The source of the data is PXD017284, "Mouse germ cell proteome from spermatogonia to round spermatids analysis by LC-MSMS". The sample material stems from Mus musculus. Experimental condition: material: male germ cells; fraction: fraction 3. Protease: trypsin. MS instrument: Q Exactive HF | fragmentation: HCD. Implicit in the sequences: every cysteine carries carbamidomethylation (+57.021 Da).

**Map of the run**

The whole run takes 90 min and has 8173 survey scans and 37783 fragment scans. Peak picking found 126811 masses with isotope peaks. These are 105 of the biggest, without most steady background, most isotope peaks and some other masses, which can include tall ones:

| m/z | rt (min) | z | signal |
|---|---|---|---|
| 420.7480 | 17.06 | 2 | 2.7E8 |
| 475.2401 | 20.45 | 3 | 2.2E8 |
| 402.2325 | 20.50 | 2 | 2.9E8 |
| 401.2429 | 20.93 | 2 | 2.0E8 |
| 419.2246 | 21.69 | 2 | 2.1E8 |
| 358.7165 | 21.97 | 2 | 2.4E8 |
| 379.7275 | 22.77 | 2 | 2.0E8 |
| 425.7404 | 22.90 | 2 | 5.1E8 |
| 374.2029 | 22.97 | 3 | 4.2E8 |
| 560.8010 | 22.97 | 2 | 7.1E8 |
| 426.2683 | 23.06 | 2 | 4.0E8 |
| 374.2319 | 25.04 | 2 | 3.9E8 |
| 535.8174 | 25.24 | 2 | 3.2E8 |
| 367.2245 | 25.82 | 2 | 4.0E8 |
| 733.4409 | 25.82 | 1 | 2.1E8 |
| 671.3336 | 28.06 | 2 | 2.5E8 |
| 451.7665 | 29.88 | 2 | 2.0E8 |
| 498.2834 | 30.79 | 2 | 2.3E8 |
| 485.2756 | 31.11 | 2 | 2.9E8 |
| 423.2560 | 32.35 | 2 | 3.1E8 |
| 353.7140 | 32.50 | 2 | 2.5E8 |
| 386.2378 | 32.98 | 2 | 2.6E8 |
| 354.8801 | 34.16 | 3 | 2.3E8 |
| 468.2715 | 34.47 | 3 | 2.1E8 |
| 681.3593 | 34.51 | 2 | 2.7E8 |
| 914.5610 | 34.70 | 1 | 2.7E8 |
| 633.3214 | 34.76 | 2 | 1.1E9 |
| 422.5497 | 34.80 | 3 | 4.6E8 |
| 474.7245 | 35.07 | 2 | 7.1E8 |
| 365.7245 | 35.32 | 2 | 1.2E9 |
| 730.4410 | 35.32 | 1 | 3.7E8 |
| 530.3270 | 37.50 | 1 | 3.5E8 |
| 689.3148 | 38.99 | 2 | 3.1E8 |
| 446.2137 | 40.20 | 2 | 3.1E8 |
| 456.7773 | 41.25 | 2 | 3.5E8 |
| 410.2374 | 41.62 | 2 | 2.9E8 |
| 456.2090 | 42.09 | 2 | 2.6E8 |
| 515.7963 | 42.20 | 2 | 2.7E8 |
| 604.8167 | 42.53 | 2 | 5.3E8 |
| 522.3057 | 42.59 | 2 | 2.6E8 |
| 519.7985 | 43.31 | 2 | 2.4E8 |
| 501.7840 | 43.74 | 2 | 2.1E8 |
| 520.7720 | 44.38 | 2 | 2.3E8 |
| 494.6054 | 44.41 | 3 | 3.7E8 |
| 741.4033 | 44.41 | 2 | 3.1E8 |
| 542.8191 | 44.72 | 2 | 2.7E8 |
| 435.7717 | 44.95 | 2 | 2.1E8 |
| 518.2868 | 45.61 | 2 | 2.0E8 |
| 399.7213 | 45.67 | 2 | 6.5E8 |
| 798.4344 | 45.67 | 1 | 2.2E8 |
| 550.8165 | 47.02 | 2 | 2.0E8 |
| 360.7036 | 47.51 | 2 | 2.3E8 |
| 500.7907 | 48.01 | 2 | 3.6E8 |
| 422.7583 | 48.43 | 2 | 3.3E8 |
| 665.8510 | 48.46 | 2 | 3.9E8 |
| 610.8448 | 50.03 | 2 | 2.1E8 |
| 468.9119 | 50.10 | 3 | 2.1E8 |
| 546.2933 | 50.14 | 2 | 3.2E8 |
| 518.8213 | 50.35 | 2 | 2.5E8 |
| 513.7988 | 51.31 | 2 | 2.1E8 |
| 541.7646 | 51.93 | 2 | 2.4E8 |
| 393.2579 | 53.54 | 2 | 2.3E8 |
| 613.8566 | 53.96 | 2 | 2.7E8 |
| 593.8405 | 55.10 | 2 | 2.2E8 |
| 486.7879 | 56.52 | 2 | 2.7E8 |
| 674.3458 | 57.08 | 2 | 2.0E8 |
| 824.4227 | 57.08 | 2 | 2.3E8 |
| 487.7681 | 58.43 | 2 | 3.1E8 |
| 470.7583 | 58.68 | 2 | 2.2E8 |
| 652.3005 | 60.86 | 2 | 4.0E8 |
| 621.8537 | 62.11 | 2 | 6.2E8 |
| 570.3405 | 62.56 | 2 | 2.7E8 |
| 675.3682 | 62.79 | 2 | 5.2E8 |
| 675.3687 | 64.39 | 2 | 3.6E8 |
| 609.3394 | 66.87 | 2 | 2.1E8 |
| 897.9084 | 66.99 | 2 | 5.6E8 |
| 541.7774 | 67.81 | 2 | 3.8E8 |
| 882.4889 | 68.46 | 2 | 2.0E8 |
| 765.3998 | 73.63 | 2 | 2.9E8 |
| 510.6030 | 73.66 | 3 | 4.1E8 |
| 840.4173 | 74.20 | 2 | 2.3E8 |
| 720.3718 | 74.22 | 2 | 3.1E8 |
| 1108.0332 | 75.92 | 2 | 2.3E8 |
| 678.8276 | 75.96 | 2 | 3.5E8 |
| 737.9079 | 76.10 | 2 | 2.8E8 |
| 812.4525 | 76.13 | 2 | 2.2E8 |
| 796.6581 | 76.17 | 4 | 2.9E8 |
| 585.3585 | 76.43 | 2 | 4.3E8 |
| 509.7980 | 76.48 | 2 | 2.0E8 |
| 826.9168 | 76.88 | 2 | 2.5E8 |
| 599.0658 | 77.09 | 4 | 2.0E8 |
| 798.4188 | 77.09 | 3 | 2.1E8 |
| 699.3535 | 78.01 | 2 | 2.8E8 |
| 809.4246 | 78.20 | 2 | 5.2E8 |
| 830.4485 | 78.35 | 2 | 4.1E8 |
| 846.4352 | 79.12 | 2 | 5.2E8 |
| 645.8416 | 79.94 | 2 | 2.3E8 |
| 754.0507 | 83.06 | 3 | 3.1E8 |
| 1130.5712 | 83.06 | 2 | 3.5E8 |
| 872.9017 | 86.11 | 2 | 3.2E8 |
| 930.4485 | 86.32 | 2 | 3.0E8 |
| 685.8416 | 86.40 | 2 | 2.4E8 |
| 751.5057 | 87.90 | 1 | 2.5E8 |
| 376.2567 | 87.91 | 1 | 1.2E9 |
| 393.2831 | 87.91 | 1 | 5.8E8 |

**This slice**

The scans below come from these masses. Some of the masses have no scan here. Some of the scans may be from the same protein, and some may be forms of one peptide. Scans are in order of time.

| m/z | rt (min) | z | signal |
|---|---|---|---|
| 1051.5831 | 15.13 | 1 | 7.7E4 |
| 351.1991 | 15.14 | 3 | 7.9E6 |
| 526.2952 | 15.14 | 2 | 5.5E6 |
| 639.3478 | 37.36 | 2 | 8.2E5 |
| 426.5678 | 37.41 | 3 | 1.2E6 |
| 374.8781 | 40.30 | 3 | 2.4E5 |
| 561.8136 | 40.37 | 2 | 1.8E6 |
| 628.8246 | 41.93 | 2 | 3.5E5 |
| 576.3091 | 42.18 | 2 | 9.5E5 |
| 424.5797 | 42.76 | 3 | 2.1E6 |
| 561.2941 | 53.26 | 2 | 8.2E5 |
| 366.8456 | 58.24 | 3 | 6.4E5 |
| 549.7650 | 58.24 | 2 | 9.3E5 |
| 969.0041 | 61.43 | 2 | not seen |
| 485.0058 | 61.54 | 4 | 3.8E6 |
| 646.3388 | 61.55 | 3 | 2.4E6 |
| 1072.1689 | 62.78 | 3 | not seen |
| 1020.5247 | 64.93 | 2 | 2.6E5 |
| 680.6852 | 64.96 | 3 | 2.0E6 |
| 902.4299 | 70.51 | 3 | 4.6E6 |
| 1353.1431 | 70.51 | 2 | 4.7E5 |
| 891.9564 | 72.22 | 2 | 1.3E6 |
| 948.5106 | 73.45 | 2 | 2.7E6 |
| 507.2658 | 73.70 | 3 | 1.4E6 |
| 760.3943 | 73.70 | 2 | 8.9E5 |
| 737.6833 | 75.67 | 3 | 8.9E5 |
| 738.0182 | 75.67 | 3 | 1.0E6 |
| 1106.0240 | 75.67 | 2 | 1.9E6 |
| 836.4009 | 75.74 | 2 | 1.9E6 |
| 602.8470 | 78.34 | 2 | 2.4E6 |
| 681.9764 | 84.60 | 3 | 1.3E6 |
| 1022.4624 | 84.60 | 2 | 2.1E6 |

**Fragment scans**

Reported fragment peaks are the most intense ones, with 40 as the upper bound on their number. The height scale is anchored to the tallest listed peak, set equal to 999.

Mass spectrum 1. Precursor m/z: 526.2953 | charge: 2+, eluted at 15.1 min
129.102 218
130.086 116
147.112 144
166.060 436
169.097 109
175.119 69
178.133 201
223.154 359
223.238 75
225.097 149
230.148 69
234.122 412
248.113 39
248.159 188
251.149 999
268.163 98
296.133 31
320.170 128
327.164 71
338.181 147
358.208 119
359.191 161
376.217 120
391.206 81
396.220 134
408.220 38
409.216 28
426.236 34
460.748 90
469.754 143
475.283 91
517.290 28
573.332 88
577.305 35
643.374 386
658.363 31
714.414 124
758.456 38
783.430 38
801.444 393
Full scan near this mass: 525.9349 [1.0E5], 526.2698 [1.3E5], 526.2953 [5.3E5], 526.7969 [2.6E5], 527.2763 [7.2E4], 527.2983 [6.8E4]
What it could be:
#1 LHSAPAVQTK (confidence 99%)
Source protein: Trifunctional enzyme subunit beta, mitochondrial (Hadhb, Q99JY0)
Ions assigned:
147.112 y1
248.159 y2
376.217 y3
475.283 y4
643.374 y6
714.414 y7
801.444 y8
469.754 y9 2+
251.149 b2
338.181 b3
409.216 b4
577.305 b6
129.102 y1-H2O
130.086 y1-NH3
230.148 y2-H2O
358.208 y3-H2O
359.191 y3-NH3
783.430 y8-H2O
460.748 y9-H2O 2+
320.170 b3-H2O
391.206 b4-H2O
658.363 b7-H2O
223.154 a2
517.290 precursor-H2O 2+
169.097 internal AP
225.097 internal HS
268.163 internal PAV
296.133 internal HSA
327.164 internal SAPA
396.220 internal PAVQ

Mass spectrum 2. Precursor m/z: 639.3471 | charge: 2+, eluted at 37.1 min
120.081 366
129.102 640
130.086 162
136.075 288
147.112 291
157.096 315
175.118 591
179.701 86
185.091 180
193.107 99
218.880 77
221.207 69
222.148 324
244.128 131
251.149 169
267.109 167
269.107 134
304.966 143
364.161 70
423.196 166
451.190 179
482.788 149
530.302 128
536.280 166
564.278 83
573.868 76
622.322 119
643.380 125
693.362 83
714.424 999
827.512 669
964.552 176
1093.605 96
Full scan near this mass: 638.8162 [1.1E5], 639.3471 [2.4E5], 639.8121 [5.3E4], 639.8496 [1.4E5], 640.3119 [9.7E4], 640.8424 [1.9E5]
What it could be:
#1 SPEHIAILQNR (confidence 99%)
Source protein: Centromere protein F (Cenpf, E9Q3P4)
Ions assigned:
175.118 y1
530.302 y4
643.380 y5
714.424 y6
827.512 y7
964.552 y8
482.788 y8 2+
1093.605 y9
185.091 b2
451.190 b4
564.278 b5
157.096 a2
423.196 a4
536.280 a5
251.149 internal HI
267.109 internal EH
364.161 internal PEH

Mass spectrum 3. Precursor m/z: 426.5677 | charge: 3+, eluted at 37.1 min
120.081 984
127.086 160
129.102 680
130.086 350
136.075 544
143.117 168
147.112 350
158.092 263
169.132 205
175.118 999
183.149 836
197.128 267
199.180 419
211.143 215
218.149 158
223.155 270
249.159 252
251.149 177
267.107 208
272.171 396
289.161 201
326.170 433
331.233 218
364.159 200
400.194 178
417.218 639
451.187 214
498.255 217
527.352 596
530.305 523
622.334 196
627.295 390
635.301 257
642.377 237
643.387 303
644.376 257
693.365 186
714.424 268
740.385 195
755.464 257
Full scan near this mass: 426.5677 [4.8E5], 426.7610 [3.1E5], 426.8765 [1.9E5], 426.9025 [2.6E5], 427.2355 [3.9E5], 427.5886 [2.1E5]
Same neutral mass as scan 2, in a different charge state and at about the same time. Recurring here: that scan's b4, y1, y4, y5 and y6.
What it could be:
#1 SPEHIAILQNR (confidence 99%)
Source protein: Centromere protein F (Cenpf, E9Q3P4)
Ions assigned:
175.118 y1
289.161 y2
417.218 y3
530.305 y4
643.387 y5
714.424 y6
451.187 b4
158.092 y1-NH3
400.194 y3-NH3
364.159 internal PEH

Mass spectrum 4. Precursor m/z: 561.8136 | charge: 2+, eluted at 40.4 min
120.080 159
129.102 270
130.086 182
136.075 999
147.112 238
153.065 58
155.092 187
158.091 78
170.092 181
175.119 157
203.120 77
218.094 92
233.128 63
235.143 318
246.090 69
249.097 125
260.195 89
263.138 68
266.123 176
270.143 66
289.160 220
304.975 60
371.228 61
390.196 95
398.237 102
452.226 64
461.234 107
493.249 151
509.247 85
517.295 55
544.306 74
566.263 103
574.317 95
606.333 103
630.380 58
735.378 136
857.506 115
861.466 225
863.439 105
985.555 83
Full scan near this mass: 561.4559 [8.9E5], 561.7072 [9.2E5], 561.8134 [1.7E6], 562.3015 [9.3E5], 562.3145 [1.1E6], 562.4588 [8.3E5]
What it could be:
#1 HQNILEQLK (confidence 99%)
Source protein: Centromere protein F (Cenpf, E9Q3P4)
Ions assigned:
147.112 y1
260.195 y2
517.295 y4
630.380 y5
857.506 y7
985.555 y8
266.123 b2
493.249 b4
606.333 b5
735.378 b6
863.439 b7
129.102 y1-H2O
130.086 y1-NH3
371.228 y3-NH3
249.097 b2-NH3
Likely co-fragmented peptide: VYSSLLANEK, charge 2, m/z 562.30; its peaks: b2 263.138, y3 390.196, y4 461.234, y5 574.317, y8 861.466

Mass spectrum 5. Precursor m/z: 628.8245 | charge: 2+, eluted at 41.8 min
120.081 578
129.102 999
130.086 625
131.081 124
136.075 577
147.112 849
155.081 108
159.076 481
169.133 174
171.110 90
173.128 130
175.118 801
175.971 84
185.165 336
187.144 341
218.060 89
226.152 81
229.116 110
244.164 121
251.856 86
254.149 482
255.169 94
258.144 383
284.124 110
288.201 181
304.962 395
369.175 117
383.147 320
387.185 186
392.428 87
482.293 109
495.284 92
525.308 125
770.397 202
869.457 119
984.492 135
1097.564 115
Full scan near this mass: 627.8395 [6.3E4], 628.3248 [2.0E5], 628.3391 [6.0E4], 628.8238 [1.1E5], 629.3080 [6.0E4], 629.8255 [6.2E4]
What it could be:
#1 GTLDVMNHIQK with an M+1 precursor (confidence 99%)
Source protein: GPI alpha-1,2-mannosyltransferase 3 (Pigb, Q9JJQ0)
Ions assigned:
147.112 y1
525.308 y4
770.397 y6
869.457 y7
984.492 y8
1097.564 y9
159.076 b2
387.185 b4
129.102 y1-H2O
130.086 y1-NH3
258.144 y2-NH3
254.149 b3-H2O
369.175 b4-H2O
131.081 a2
244.164 a3
229.116 internal LD
383.147 internal MNH

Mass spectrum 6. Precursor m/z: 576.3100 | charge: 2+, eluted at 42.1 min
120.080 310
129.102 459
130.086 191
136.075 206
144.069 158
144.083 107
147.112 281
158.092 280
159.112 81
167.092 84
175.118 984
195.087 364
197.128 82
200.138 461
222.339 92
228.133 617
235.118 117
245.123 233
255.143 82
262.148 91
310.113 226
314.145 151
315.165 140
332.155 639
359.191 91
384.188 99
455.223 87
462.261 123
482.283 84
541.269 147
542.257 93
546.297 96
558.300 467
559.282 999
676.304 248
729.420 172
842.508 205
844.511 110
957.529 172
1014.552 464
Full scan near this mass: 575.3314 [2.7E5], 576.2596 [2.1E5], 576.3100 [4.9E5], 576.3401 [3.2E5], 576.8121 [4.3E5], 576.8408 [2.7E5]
What it could be:
#1 HGDLSSLGPLR (confidence 99%)
Source protein: DNA-dependent protein kinase catalytic subunit (Prkdc, P97313)
Ions assigned:
175.118 y1
729.420 y7
842.508 y8
957.529 y9
1014.552 y10
195.087 b2
310.113 b3
384.188 b8 2+
158.092 y1-NH3
167.092 a2

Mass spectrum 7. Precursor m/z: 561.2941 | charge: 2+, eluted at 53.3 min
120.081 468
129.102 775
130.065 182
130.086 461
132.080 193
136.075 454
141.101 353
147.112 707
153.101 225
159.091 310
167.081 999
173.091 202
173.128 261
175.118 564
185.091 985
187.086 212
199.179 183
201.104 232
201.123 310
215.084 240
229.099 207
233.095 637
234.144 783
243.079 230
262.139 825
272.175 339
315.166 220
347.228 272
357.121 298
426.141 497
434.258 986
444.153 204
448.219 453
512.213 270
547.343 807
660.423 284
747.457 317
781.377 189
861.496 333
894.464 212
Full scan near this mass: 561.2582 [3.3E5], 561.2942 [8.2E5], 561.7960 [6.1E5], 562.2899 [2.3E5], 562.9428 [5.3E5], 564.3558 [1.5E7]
What it could be:
#1 EMNSIISLSK (confidence 99%)
Source protein: Centromere protein F (Cenpf, E9Q3P4)
Ions assigned:
147.112 y1
234.144 y2
347.228 y3
434.258 y4
547.343 y5
660.423 y6
747.457 y7
861.496 y8
129.102 y1-H2O
130.086 y1-NH3
243.079 b2-H2O
357.121 b3-H2O
444.153 b4-H2O
233.095 a2
315.166 internal NSI

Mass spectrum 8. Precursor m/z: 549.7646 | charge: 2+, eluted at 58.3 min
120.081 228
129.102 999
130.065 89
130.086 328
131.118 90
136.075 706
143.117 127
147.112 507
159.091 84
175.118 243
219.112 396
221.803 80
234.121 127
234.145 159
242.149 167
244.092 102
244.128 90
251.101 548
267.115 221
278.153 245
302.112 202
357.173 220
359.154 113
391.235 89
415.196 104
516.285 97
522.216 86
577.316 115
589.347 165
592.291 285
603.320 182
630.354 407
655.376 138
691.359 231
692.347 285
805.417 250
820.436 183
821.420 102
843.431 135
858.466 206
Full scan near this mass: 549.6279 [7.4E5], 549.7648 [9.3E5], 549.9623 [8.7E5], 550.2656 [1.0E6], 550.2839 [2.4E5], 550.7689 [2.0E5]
What it could be:
#1 DYKDWLMK (confidence 99%)
Source protein: DNA-dependent protein kinase catalytic subunit (Prkdc, P97313)
Ions assigned:
147.112 y1
278.153 y2
391.235 y3
577.316 y4
692.347 y5
820.436 y6
522.216 b4
129.102 y1-H2O
130.086 y1-NH3
251.101 a2
415.196 internal DWL
136.075 immonium Y
159.091 immonium W

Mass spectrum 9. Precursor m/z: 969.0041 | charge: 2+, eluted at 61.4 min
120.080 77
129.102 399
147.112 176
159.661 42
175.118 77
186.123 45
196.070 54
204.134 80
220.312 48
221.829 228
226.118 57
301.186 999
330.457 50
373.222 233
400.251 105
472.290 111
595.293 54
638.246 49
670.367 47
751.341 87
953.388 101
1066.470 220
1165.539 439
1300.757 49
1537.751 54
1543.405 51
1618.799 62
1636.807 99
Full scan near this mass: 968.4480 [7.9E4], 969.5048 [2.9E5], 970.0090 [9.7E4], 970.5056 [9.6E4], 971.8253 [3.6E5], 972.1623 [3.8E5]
What it could be:
#1 AQDEGHLSDIVPFKVPGK (confidence 99%)
Source protein: Trifunctional enzyme subunit beta, mitochondrial (Hadhb, Q99JY0)
Ions assigned:
147.112 y1
204.134 y2
301.186 y3
400.251 y4
638.246 b6
751.341 b7
953.388 b9
1066.470 b10
1165.539 b11
1537.751 b14
1636.807 b15
129.102 y1-H2O
186.123 y2-H2O
1618.799 b15-H2O
373.222 internal PFK
472.290 internal VPFK
120.080 immonium F

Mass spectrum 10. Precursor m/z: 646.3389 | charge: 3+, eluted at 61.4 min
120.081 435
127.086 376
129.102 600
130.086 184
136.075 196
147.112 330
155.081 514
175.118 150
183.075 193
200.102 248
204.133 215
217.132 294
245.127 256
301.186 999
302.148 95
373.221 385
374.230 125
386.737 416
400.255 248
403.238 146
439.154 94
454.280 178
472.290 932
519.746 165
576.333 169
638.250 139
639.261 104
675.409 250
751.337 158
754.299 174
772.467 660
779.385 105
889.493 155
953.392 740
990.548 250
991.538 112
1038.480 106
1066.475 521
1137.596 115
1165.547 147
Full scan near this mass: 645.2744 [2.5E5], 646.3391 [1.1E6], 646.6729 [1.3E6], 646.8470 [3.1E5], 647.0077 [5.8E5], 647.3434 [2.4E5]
The same neutral mass as scan 9, at another charge and at about the same time. The peaks in common include scan 9's b7, b9, b10, b11, y1, y2, y3 and y4.
What it could be:
#1 AQDEGHLSDIVPFKVPGK (confidence 99%)
Source protein: Trifunctional enzyme subunit beta, mitochondrial (Hadhb, Q99JY0)
Ions assigned:
147.112 y1
204.133 y2
301.186 y3
400.255 y4
675.409 y6
772.467 y7
386.737 y7 2+
200.102 b2
638.250 b6
751.337 b7
953.392 b9
1066.475 b10
1165.547 b11
129.102 y1-H2O
130.086 y1-NH3
183.075 b2-NH3
1038.480 a10
217.132 internal PF-CO
245.127 internal PF
373.221 internal PFK
439.154 internal DEGH
472.290 internal VPFK
120.081 immonium F
Likely co-fragmented peptide: GPFTDVVTTNLK, charge 2, m/z 646.35; its peaks: b2 155.081, b3 302.148, y5 576.333, y8 889.493, y9 990.548

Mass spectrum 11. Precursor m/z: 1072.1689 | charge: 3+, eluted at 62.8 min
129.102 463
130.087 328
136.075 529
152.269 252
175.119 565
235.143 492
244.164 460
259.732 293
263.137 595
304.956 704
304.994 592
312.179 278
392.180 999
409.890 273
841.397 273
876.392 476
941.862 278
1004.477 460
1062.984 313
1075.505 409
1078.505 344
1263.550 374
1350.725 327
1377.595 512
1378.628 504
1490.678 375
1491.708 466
What it could be: no confident match

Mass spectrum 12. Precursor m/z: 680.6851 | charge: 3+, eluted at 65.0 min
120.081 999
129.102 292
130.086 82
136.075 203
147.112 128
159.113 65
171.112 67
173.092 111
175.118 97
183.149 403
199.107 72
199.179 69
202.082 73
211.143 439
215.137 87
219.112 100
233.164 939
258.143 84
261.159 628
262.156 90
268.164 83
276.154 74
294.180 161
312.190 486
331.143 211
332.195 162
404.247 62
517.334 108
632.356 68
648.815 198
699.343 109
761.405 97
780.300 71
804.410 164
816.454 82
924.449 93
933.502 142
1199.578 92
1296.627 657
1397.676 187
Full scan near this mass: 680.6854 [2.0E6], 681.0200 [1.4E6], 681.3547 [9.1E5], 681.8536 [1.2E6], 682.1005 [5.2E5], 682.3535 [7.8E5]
What it could be:
#1 LFATPLTPSSTYEDLKEK (confidence 99%)
Source protein: Centromere protein F (Cenpf, E9Q3P4)
Ions assigned:
147.112 y1
276.154 y2
404.247 y3
517.334 y4
632.356 y5
761.405 y6
924.449 y7
1199.578 y10
1296.627 y11
648.815 y11 2+
1397.676 y12
699.343 y12 2+
804.410 y14 2+
261.159 b2
332.195 b3
129.102 y1-H2O
130.086 y1-NH3
258.143 y2-H2O
233.164 a2
171.112 internal TP-CO
173.092 internal AT
183.149 internal PL-CO
199.107 internal TP
211.143 internal PL
215.137 internal LT
219.112 internal FA
294.180 internal TPL-H2O
312.190 internal TPL
120.081 immonium F
136.075 immonium Y

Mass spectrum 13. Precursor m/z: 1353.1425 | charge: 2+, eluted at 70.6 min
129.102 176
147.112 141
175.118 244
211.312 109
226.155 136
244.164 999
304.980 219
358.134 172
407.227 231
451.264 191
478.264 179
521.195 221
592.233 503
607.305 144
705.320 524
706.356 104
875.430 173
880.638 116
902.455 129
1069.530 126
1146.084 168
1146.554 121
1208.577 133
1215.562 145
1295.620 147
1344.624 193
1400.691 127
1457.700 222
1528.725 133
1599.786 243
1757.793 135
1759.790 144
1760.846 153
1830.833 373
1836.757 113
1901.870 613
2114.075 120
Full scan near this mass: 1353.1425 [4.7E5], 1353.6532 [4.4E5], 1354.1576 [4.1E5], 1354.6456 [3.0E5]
What it could be:
#1 DGGQYALVAACAAGGQGHAMIVEAYPK (confidence 99%)
Source protein: Trifunctional enzyme subunit beta, mitochondrial (Hadhb, Q99JY0)
Ions assigned:
147.112 y1
244.164 y2
407.227 y3
478.264 y4
607.305 y5
1400.691 y13
1457.700 y14
1599.786 y16
1830.833 y18
1901.870 y19
1295.620 y26 2+
358.134 b4
521.195 b5
592.233 b6
705.320 b7
875.430 b9
129.102 y1-H2O
226.155 y2-H2O
1344.624 precursor-NH3 2+

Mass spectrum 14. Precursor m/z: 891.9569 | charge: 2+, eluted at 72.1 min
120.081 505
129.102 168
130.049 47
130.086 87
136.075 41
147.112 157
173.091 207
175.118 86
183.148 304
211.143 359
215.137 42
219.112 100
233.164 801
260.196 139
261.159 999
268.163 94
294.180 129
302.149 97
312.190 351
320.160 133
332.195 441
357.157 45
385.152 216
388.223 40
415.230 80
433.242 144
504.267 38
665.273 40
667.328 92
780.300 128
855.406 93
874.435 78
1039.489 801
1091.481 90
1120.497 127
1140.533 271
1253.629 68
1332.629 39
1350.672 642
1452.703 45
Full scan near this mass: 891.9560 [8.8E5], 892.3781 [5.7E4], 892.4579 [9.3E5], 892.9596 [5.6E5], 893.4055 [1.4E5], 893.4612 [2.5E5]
Against scan 12, this peptide measures about 257.13 Da lighter. Shared peaks include that scan's b2, b3 and y1. Shifted by that mass: scan 12's y4 to 260.196 (y2 here), y6 to 504.267 (y4 here), y7 to 667.328 (y5 here), y11 to 1039.489 (y9 here), y12 to 1140.533 (y10 here).
What it could be:
#1 LFATPLTPSSTYEDLK (confidence 99%)
Source protein: Centromere protein F (Cenpf, E9Q3P4)
Ions assigned:
147.112 y1
260.196 y2
504.267 y4
667.328 y5
855.406 y7
1039.489 y9
1140.533 y10
1253.629 y11
1350.672 y12
261.159 b2
332.195 b3
433.242 b4
129.102 y1-H2O
130.086 y1-NH3
415.230 b4-H2O
233.164 a2
173.091 internal AT
183.148 internal PL-CO
211.143 internal PL
215.137 internal LT
219.112 internal FA
294.180 internal TPL-H2O
302.149 internal FAT-H2O
312.190 internal TPL
320.160 internal FAT
665.273 internal PSSTYE
120.081 immonium F
136.075 immonium Y

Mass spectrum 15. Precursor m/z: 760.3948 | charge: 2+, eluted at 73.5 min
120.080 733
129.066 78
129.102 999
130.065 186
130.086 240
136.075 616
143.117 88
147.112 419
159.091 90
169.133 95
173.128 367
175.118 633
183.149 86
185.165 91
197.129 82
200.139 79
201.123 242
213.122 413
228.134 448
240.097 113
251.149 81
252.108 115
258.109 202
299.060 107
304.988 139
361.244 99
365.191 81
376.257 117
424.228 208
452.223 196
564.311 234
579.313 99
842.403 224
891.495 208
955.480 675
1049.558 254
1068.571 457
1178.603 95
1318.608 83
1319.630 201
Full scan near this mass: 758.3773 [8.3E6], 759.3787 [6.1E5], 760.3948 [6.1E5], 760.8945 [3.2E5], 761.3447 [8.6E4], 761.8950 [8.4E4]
What it could be:
#1 SLNHLLYDEFIR (confidence 99%)
Source protein: DNA-dependent protein kinase catalytic subunit (Prkdc, P97313)
Ions assigned:
175.118 y1
564.311 y4
842.403 y6
955.480 y7
1068.571 y8
201.123 b2
452.223 b4
173.128 a2
424.228 a4
200.139 internal LN-CO
228.134 internal LN
251.149 internal HL
252.108 internal NH
365.191 internal LNH
120.080 immonium F
136.075 immonium Y

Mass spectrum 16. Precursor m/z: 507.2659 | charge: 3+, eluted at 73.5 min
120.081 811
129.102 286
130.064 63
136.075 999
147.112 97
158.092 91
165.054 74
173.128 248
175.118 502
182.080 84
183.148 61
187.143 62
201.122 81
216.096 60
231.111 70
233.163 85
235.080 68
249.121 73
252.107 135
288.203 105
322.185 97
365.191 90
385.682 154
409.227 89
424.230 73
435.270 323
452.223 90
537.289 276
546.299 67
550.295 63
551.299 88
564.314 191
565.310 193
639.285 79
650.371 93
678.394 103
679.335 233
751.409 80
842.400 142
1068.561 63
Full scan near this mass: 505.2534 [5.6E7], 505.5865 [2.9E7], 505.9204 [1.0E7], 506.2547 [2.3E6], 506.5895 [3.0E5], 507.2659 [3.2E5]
The same neutral mass as scan 15, at another charge and at about the same time. Shared peaks include that scan's b2, b4, y1, y4, y6 and y8.
What it could be:
#1 SLNHLLYDEFIR (confidence 99%)
Source protein: DNA-dependent protein kinase catalytic subunit (Prkdc, P97313)
Ions assigned:
175.118 y1
288.203 y2
435.270 y3
564.314 y4
679.335 y5
842.400 y6
1068.561 y8
201.122 b2
452.223 b4
565.310 b5
678.394 b6
158.092 y1-NH3
546.299 y4-H2O
173.128 a2
424.230 a4
252.107 internal NH
365.191 internal LNH
120.081 immonium F
136.075 immonium Y

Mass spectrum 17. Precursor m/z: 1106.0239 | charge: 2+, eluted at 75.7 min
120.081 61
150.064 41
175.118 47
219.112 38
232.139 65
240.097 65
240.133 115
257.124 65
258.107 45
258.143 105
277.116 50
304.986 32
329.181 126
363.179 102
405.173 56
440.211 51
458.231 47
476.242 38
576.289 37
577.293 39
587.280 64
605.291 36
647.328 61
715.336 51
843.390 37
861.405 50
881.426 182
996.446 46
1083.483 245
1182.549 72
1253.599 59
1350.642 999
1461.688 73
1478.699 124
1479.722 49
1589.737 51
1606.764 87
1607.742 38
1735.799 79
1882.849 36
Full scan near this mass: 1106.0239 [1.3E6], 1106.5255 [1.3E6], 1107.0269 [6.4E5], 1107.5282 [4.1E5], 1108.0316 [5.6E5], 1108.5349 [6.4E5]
What it could be:
#1 GSLAFEQQPAVSDSFANVMGR (confidence 99%)
Source protein: Centromere protein F (Cenpf, E9Q3P4)
Ions assigned:
175.118 y1
232.139 y2
363.179 y3
576.289 y5
647.328 y6
881.426 y8
996.446 y9
1083.483 y10
1182.549 y11
1253.599 y12
1350.642 y13
1478.699 y14
1606.764 y15
1735.799 y16
258.143 b3
329.181 b4
605.291 b6
861.405 b8
1589.737 y15-NH3
240.133 b3-H2O
587.280 b6-H2O
715.336 b7-H2O
843.390 b8-H2O
577.293 a6
219.112 internal AF
240.097 internal EQ-H2O
257.124 internal QQ
258.107 internal EQ
277.116 internal FE
405.173 internal FEQ
120.081 immonium F

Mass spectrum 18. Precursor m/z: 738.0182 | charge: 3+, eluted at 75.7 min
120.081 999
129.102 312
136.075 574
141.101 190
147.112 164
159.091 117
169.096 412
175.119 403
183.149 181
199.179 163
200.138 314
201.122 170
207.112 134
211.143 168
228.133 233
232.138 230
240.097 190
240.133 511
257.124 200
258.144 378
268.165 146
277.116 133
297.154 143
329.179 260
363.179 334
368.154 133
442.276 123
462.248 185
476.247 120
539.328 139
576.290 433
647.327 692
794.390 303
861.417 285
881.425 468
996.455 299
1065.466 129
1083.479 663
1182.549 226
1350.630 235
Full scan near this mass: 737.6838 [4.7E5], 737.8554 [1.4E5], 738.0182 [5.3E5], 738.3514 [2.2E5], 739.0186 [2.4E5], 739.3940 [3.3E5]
What it could be:
#1 GSLAFEQQPAVSDSFANVMGR with an M+1 precursor (confidence 99%)
Source protein: Centromere protein F (Cenpf, E9Q3P4)
Ions assigned:
175.119 y1
232.138 y2
363.179 y3
462.248 y4
576.290 y5
647.327 y6
794.390 y7
881.425 y8
996.455 y9
1083.479 y10
1182.549 y11
1350.630 y13
258.144 b3
329.179 b4
476.247 b5
861.417 b8
1065.466 y10-H2O
240.133 b3-H2O
141.101 internal PA-CO
169.096 internal PA
201.122 internal SL
257.124 internal QQ
268.165 internal PAV
277.116 internal FE
297.154 internal QPA
120.081 immonium F

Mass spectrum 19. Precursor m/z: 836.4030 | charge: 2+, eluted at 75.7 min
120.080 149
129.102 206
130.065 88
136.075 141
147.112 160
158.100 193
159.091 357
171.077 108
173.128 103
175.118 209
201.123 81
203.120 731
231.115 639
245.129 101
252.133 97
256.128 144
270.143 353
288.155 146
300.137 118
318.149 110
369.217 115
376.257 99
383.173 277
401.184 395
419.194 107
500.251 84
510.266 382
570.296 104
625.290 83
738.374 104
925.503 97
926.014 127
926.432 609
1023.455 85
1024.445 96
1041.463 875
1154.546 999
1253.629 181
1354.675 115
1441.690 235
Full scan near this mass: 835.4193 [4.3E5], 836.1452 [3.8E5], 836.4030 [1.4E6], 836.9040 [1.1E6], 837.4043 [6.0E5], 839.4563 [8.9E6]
What it could be:
#1 MVSTVLN(deam)GMLDTSFR (confidence 99%)
Source protein: DNA-dependent protein kinase catalytic subunit (Prkdc, P97313)
Ions assigned:
175.118 y1
510.266 y4
625.290 y5
738.374 y6
926.432 y8
1041.463 y9
1154.546 y10
1253.629 y11
1354.675 y12
1441.690 y13
231.115 b2
318.149 b3
419.194 b4
1023.455 y9-H2O
1024.445 y9-NH3
300.137 b3-H2O
401.184 b4-H2O
500.251 b5-H2O
203.120 a2
173.128 internal TV-CO
201.123 internal TV
245.129 internal ML
270.143 internal VST-H2O
288.155 internal VST
120.080 immonium F

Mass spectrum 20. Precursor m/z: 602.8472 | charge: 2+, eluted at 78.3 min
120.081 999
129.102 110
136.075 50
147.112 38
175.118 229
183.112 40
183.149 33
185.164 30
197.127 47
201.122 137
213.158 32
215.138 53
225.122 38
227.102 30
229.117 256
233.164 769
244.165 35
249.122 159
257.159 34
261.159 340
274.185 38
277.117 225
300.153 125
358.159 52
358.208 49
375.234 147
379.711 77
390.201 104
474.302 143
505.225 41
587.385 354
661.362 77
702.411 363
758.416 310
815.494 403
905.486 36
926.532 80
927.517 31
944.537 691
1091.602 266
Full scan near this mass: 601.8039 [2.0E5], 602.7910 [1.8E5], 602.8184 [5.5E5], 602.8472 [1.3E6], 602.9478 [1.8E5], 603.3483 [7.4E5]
What it could be:
#1 IFELDLVTVR (confidence 99%)
Source protein: Centromere protein F (Cenpf, E9Q3P4)
Ions assigned:
175.118 y1
274.185 y2
375.234 y3
474.302 y4
587.385 y5
702.411 y6
815.494 y7
944.537 y8
1091.602 y9
261.159 b2
390.201 b3
257.159 y2-NH3
358.208 y3-NH3
926.532 y8-H2O
927.517 y8-NH3
233.164 a2
183.112 internal VT-H2O
185.164 internal LV-CO
201.122 internal VT
213.158 internal LV
229.117 internal LD
249.122 internal FE-CO
277.117 internal FE
358.159 internal ELD
505.225 internal FELD
120.081 immonium F

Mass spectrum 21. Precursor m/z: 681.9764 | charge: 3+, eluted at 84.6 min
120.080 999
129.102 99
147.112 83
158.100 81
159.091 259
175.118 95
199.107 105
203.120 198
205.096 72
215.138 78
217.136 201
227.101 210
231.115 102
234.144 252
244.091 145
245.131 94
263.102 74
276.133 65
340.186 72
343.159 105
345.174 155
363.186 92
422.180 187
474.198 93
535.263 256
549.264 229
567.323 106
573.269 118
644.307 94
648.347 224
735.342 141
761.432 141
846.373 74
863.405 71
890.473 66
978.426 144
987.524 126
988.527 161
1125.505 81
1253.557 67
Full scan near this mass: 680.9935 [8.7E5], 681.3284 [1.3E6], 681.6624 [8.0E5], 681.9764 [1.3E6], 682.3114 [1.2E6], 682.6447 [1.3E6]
What it could be:
#1 MVENVAFGAFDQWWESK (confidence 99%)
Source protein: Histone-lysine N-methyltransferase SETD1A (Setd1a, E9PYH6)
Ions assigned:
147.112 y1
234.144 y2
363.186 y3
549.264 y4
735.342 y5
863.405 y6
978.426 y7
1125.505 y8
1253.557 y10
231.115 b2
474.198 b4
573.269 b5
644.307 b6
129.102 y1-H2O
345.174 y3-H2O
846.373 y6-NH3
203.120 a2
205.096 internal FG
244.091 internal EN
263.102 internal FD
276.133 internal AFG
343.159 internal VEN
120.080 immonium F
159.091 immonium W
Likely co-fragmented peptide: MLMEDFSLSPEIILSCR, charge 3, m/z 680.99; its peaks: y1 175.118, b2 245.131, y3 422.180, y4 535.263, y5 648.347, y6 761.432, y7 890.473, y8 987.524

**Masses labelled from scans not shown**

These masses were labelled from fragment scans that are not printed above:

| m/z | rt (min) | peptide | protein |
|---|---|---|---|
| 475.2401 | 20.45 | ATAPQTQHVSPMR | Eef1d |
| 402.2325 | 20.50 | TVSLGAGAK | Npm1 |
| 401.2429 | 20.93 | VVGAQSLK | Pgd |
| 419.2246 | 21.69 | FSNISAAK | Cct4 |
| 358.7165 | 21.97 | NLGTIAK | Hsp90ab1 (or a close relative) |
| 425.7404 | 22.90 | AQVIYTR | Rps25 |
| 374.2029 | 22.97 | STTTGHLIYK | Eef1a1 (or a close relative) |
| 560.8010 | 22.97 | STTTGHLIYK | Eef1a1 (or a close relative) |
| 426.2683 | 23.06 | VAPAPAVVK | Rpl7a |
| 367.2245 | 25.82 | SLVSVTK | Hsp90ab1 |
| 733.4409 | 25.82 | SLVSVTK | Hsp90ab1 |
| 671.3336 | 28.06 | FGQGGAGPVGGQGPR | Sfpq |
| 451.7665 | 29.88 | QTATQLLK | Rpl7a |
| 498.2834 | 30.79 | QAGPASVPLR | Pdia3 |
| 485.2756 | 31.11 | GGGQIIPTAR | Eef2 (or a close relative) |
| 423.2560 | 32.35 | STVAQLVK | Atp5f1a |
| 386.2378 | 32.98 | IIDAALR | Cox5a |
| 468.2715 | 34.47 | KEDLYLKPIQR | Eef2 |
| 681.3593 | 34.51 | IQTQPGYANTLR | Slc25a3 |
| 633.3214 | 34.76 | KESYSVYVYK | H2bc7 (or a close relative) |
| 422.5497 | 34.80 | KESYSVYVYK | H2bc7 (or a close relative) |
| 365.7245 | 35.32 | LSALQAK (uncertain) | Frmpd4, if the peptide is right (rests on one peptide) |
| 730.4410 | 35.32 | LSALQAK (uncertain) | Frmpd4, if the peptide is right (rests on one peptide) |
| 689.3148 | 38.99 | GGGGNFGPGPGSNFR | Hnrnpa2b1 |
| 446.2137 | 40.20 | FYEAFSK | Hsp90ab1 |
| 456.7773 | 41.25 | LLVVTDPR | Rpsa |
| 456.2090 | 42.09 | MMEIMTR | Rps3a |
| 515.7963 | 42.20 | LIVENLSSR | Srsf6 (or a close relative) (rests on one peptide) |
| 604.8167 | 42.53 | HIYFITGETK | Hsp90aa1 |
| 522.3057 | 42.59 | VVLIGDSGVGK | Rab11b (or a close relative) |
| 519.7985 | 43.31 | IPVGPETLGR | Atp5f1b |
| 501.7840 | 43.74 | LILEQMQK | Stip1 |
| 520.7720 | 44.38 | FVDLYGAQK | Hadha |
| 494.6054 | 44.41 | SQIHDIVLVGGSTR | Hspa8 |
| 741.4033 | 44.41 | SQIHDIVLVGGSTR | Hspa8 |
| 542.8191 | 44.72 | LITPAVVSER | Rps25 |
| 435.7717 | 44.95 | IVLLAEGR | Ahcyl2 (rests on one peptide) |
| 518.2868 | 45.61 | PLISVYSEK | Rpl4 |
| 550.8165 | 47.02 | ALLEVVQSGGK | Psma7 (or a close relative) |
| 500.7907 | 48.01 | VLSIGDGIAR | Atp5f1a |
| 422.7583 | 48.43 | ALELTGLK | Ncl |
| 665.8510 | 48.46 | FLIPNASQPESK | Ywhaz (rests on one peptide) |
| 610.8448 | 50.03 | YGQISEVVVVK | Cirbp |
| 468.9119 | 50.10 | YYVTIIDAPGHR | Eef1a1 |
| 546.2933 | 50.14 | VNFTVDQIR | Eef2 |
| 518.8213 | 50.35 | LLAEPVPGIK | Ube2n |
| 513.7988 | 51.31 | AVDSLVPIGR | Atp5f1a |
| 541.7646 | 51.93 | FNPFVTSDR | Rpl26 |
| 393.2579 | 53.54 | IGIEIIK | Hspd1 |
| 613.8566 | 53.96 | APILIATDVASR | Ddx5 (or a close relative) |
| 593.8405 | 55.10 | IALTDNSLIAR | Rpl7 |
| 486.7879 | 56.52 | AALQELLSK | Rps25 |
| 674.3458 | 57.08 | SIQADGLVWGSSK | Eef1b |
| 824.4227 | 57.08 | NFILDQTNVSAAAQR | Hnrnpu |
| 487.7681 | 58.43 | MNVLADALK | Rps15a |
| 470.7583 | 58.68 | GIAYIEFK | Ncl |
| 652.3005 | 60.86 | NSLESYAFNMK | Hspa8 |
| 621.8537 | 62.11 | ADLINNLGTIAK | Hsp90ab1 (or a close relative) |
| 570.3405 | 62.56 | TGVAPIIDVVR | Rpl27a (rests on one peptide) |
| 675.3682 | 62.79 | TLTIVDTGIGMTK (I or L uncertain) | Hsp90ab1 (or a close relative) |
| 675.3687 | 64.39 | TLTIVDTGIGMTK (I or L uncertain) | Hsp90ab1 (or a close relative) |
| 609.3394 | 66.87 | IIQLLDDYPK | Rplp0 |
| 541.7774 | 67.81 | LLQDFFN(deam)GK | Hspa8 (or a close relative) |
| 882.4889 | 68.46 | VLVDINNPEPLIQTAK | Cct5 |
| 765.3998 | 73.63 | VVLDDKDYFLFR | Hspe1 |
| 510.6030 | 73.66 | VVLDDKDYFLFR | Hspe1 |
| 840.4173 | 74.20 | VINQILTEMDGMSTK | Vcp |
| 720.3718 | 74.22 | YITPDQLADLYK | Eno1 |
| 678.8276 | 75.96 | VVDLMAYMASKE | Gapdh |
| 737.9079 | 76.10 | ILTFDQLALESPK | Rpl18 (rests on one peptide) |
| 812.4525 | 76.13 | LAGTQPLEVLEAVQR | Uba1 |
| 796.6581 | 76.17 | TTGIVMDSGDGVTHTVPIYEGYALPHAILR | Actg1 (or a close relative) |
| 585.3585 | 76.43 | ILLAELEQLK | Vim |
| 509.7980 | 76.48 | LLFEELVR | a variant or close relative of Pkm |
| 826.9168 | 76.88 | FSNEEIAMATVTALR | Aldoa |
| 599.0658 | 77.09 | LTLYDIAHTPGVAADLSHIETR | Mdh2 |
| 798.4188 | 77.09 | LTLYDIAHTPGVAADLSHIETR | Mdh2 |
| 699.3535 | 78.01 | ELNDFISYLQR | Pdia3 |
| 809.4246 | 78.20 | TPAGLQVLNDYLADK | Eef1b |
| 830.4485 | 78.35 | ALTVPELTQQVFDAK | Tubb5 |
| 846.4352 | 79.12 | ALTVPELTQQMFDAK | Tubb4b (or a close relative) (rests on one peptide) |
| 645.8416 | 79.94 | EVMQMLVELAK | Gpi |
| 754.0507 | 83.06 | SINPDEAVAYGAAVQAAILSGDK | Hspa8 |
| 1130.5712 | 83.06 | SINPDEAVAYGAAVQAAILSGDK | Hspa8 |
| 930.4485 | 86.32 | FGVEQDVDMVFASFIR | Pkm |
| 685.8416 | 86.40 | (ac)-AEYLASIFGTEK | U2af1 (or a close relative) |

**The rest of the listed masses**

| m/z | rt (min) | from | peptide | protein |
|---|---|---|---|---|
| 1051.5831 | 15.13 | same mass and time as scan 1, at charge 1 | LHSAPAVQTK | Hadhb |
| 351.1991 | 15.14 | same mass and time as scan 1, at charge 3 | LHSAPAVQTK | Hadhb |
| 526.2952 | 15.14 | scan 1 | LHSAPAVQTK | Hadhb |
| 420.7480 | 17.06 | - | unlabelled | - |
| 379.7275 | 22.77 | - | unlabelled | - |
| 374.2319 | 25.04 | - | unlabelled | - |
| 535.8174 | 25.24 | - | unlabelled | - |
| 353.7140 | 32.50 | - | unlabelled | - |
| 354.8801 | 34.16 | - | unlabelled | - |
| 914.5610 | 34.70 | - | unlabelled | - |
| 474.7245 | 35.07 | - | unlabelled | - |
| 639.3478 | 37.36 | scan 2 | SPEHIAILQNR | Cenpf |
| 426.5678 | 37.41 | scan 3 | SPEHIAILQNR | Cenpf |
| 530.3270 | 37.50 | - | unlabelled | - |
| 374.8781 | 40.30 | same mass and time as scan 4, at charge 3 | HQNILEQLK | Cenpf |
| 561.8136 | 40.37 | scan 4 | HQNILEQLK | Cenpf |
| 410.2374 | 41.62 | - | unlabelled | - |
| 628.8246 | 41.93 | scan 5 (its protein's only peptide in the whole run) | GTLDVMNHIQK with an M+1 precursor | Pigb (rests on one peptide) |
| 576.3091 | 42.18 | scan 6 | HGDLSSLGPLR | Prkdc |
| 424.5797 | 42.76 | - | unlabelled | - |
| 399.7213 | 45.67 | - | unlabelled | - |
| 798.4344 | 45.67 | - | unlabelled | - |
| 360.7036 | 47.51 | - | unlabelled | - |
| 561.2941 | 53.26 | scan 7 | EMNSIISLSK | Cenpf |
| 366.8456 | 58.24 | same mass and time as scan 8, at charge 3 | DYKDWLMK | Prkdc |
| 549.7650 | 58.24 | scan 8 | DYKDWLMK | Prkdc |
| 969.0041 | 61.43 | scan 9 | AQDEGHLSDIVPFKVPGK | Hadhb |
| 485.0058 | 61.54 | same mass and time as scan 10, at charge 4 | AQDEGHLSDIVPFKVPGK | Hadhb |
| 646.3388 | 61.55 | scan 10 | AQDEGHLSDIVPFKVPGK | Hadhb |
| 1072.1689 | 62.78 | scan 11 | unlabelled | - |
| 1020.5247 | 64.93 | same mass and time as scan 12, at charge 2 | LFATPLTPSSTYEDLKEK | Cenpf |
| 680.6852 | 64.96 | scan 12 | LFATPLTPSSTYEDLKEK | Cenpf |
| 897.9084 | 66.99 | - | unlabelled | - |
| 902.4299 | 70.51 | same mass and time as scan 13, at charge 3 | DGGQYALVAACAAGGQGHAMIVEAYPK | Hadhb |
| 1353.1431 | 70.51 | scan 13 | DGGQYALVAACAAGGQGHAMIVEAYPK | Hadhb |
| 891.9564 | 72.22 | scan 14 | LFATPLTPSSTYEDLK | Cenpf |
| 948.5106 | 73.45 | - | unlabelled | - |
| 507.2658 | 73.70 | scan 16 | SLNHLLYDEFIR | Prkdc |
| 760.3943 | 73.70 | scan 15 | SLNHLLYDEFIR | Prkdc |
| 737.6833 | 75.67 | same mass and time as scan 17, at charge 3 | GSLAFEQQPAVSDSFANVMGR | Cenpf |
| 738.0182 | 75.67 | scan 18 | GSLAFEQQPAVSDSFANVMGR with an M+1 precursor | Cenpf |
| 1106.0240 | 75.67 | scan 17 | GSLAFEQQPAVSDSFANVMGR | Cenpf |
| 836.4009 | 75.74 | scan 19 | MVSTVLN(deam)GMLDTSFR | Prkdc |
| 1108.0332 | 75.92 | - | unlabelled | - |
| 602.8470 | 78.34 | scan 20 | IFELDLVTVR | Cenpf |
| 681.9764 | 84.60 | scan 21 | MVENVAFGAFDQWWESK | Setd1a |
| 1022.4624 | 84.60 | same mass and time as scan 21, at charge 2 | MVENVAFGAFDQWWESK | Setd1a |
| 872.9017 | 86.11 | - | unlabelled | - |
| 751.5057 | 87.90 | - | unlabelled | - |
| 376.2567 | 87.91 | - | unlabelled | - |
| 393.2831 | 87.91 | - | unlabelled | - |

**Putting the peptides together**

- Scans 1, 9, 10 and 13: 3 peptides of Trifunctional enzyme subunit beta, mitochondrial (Hadhb, Q99JY0). These scans cover residues 33-42, 256-273 and 449-475 of its 475 residues.
- Scans 2, 3, 4, 7, 12, 14, 17, 18 and 20: 7 peptides of Centromere protein F (Cenpf, E9Q3P4). These scans cover residues 148-165, 789-809, 827-837, 963-972, 2200-2209 and 2317-2325 of its 2997 residues.
- Scans 6, 8, 15, 16 and 19: 4 peptides of DNA-dependent protein kinase catalytic subunit (Prkdc, P97313). These scans cover residues 559-570, 1589-1603, 3149-3159 and 3838-3845 of its 4128 residues.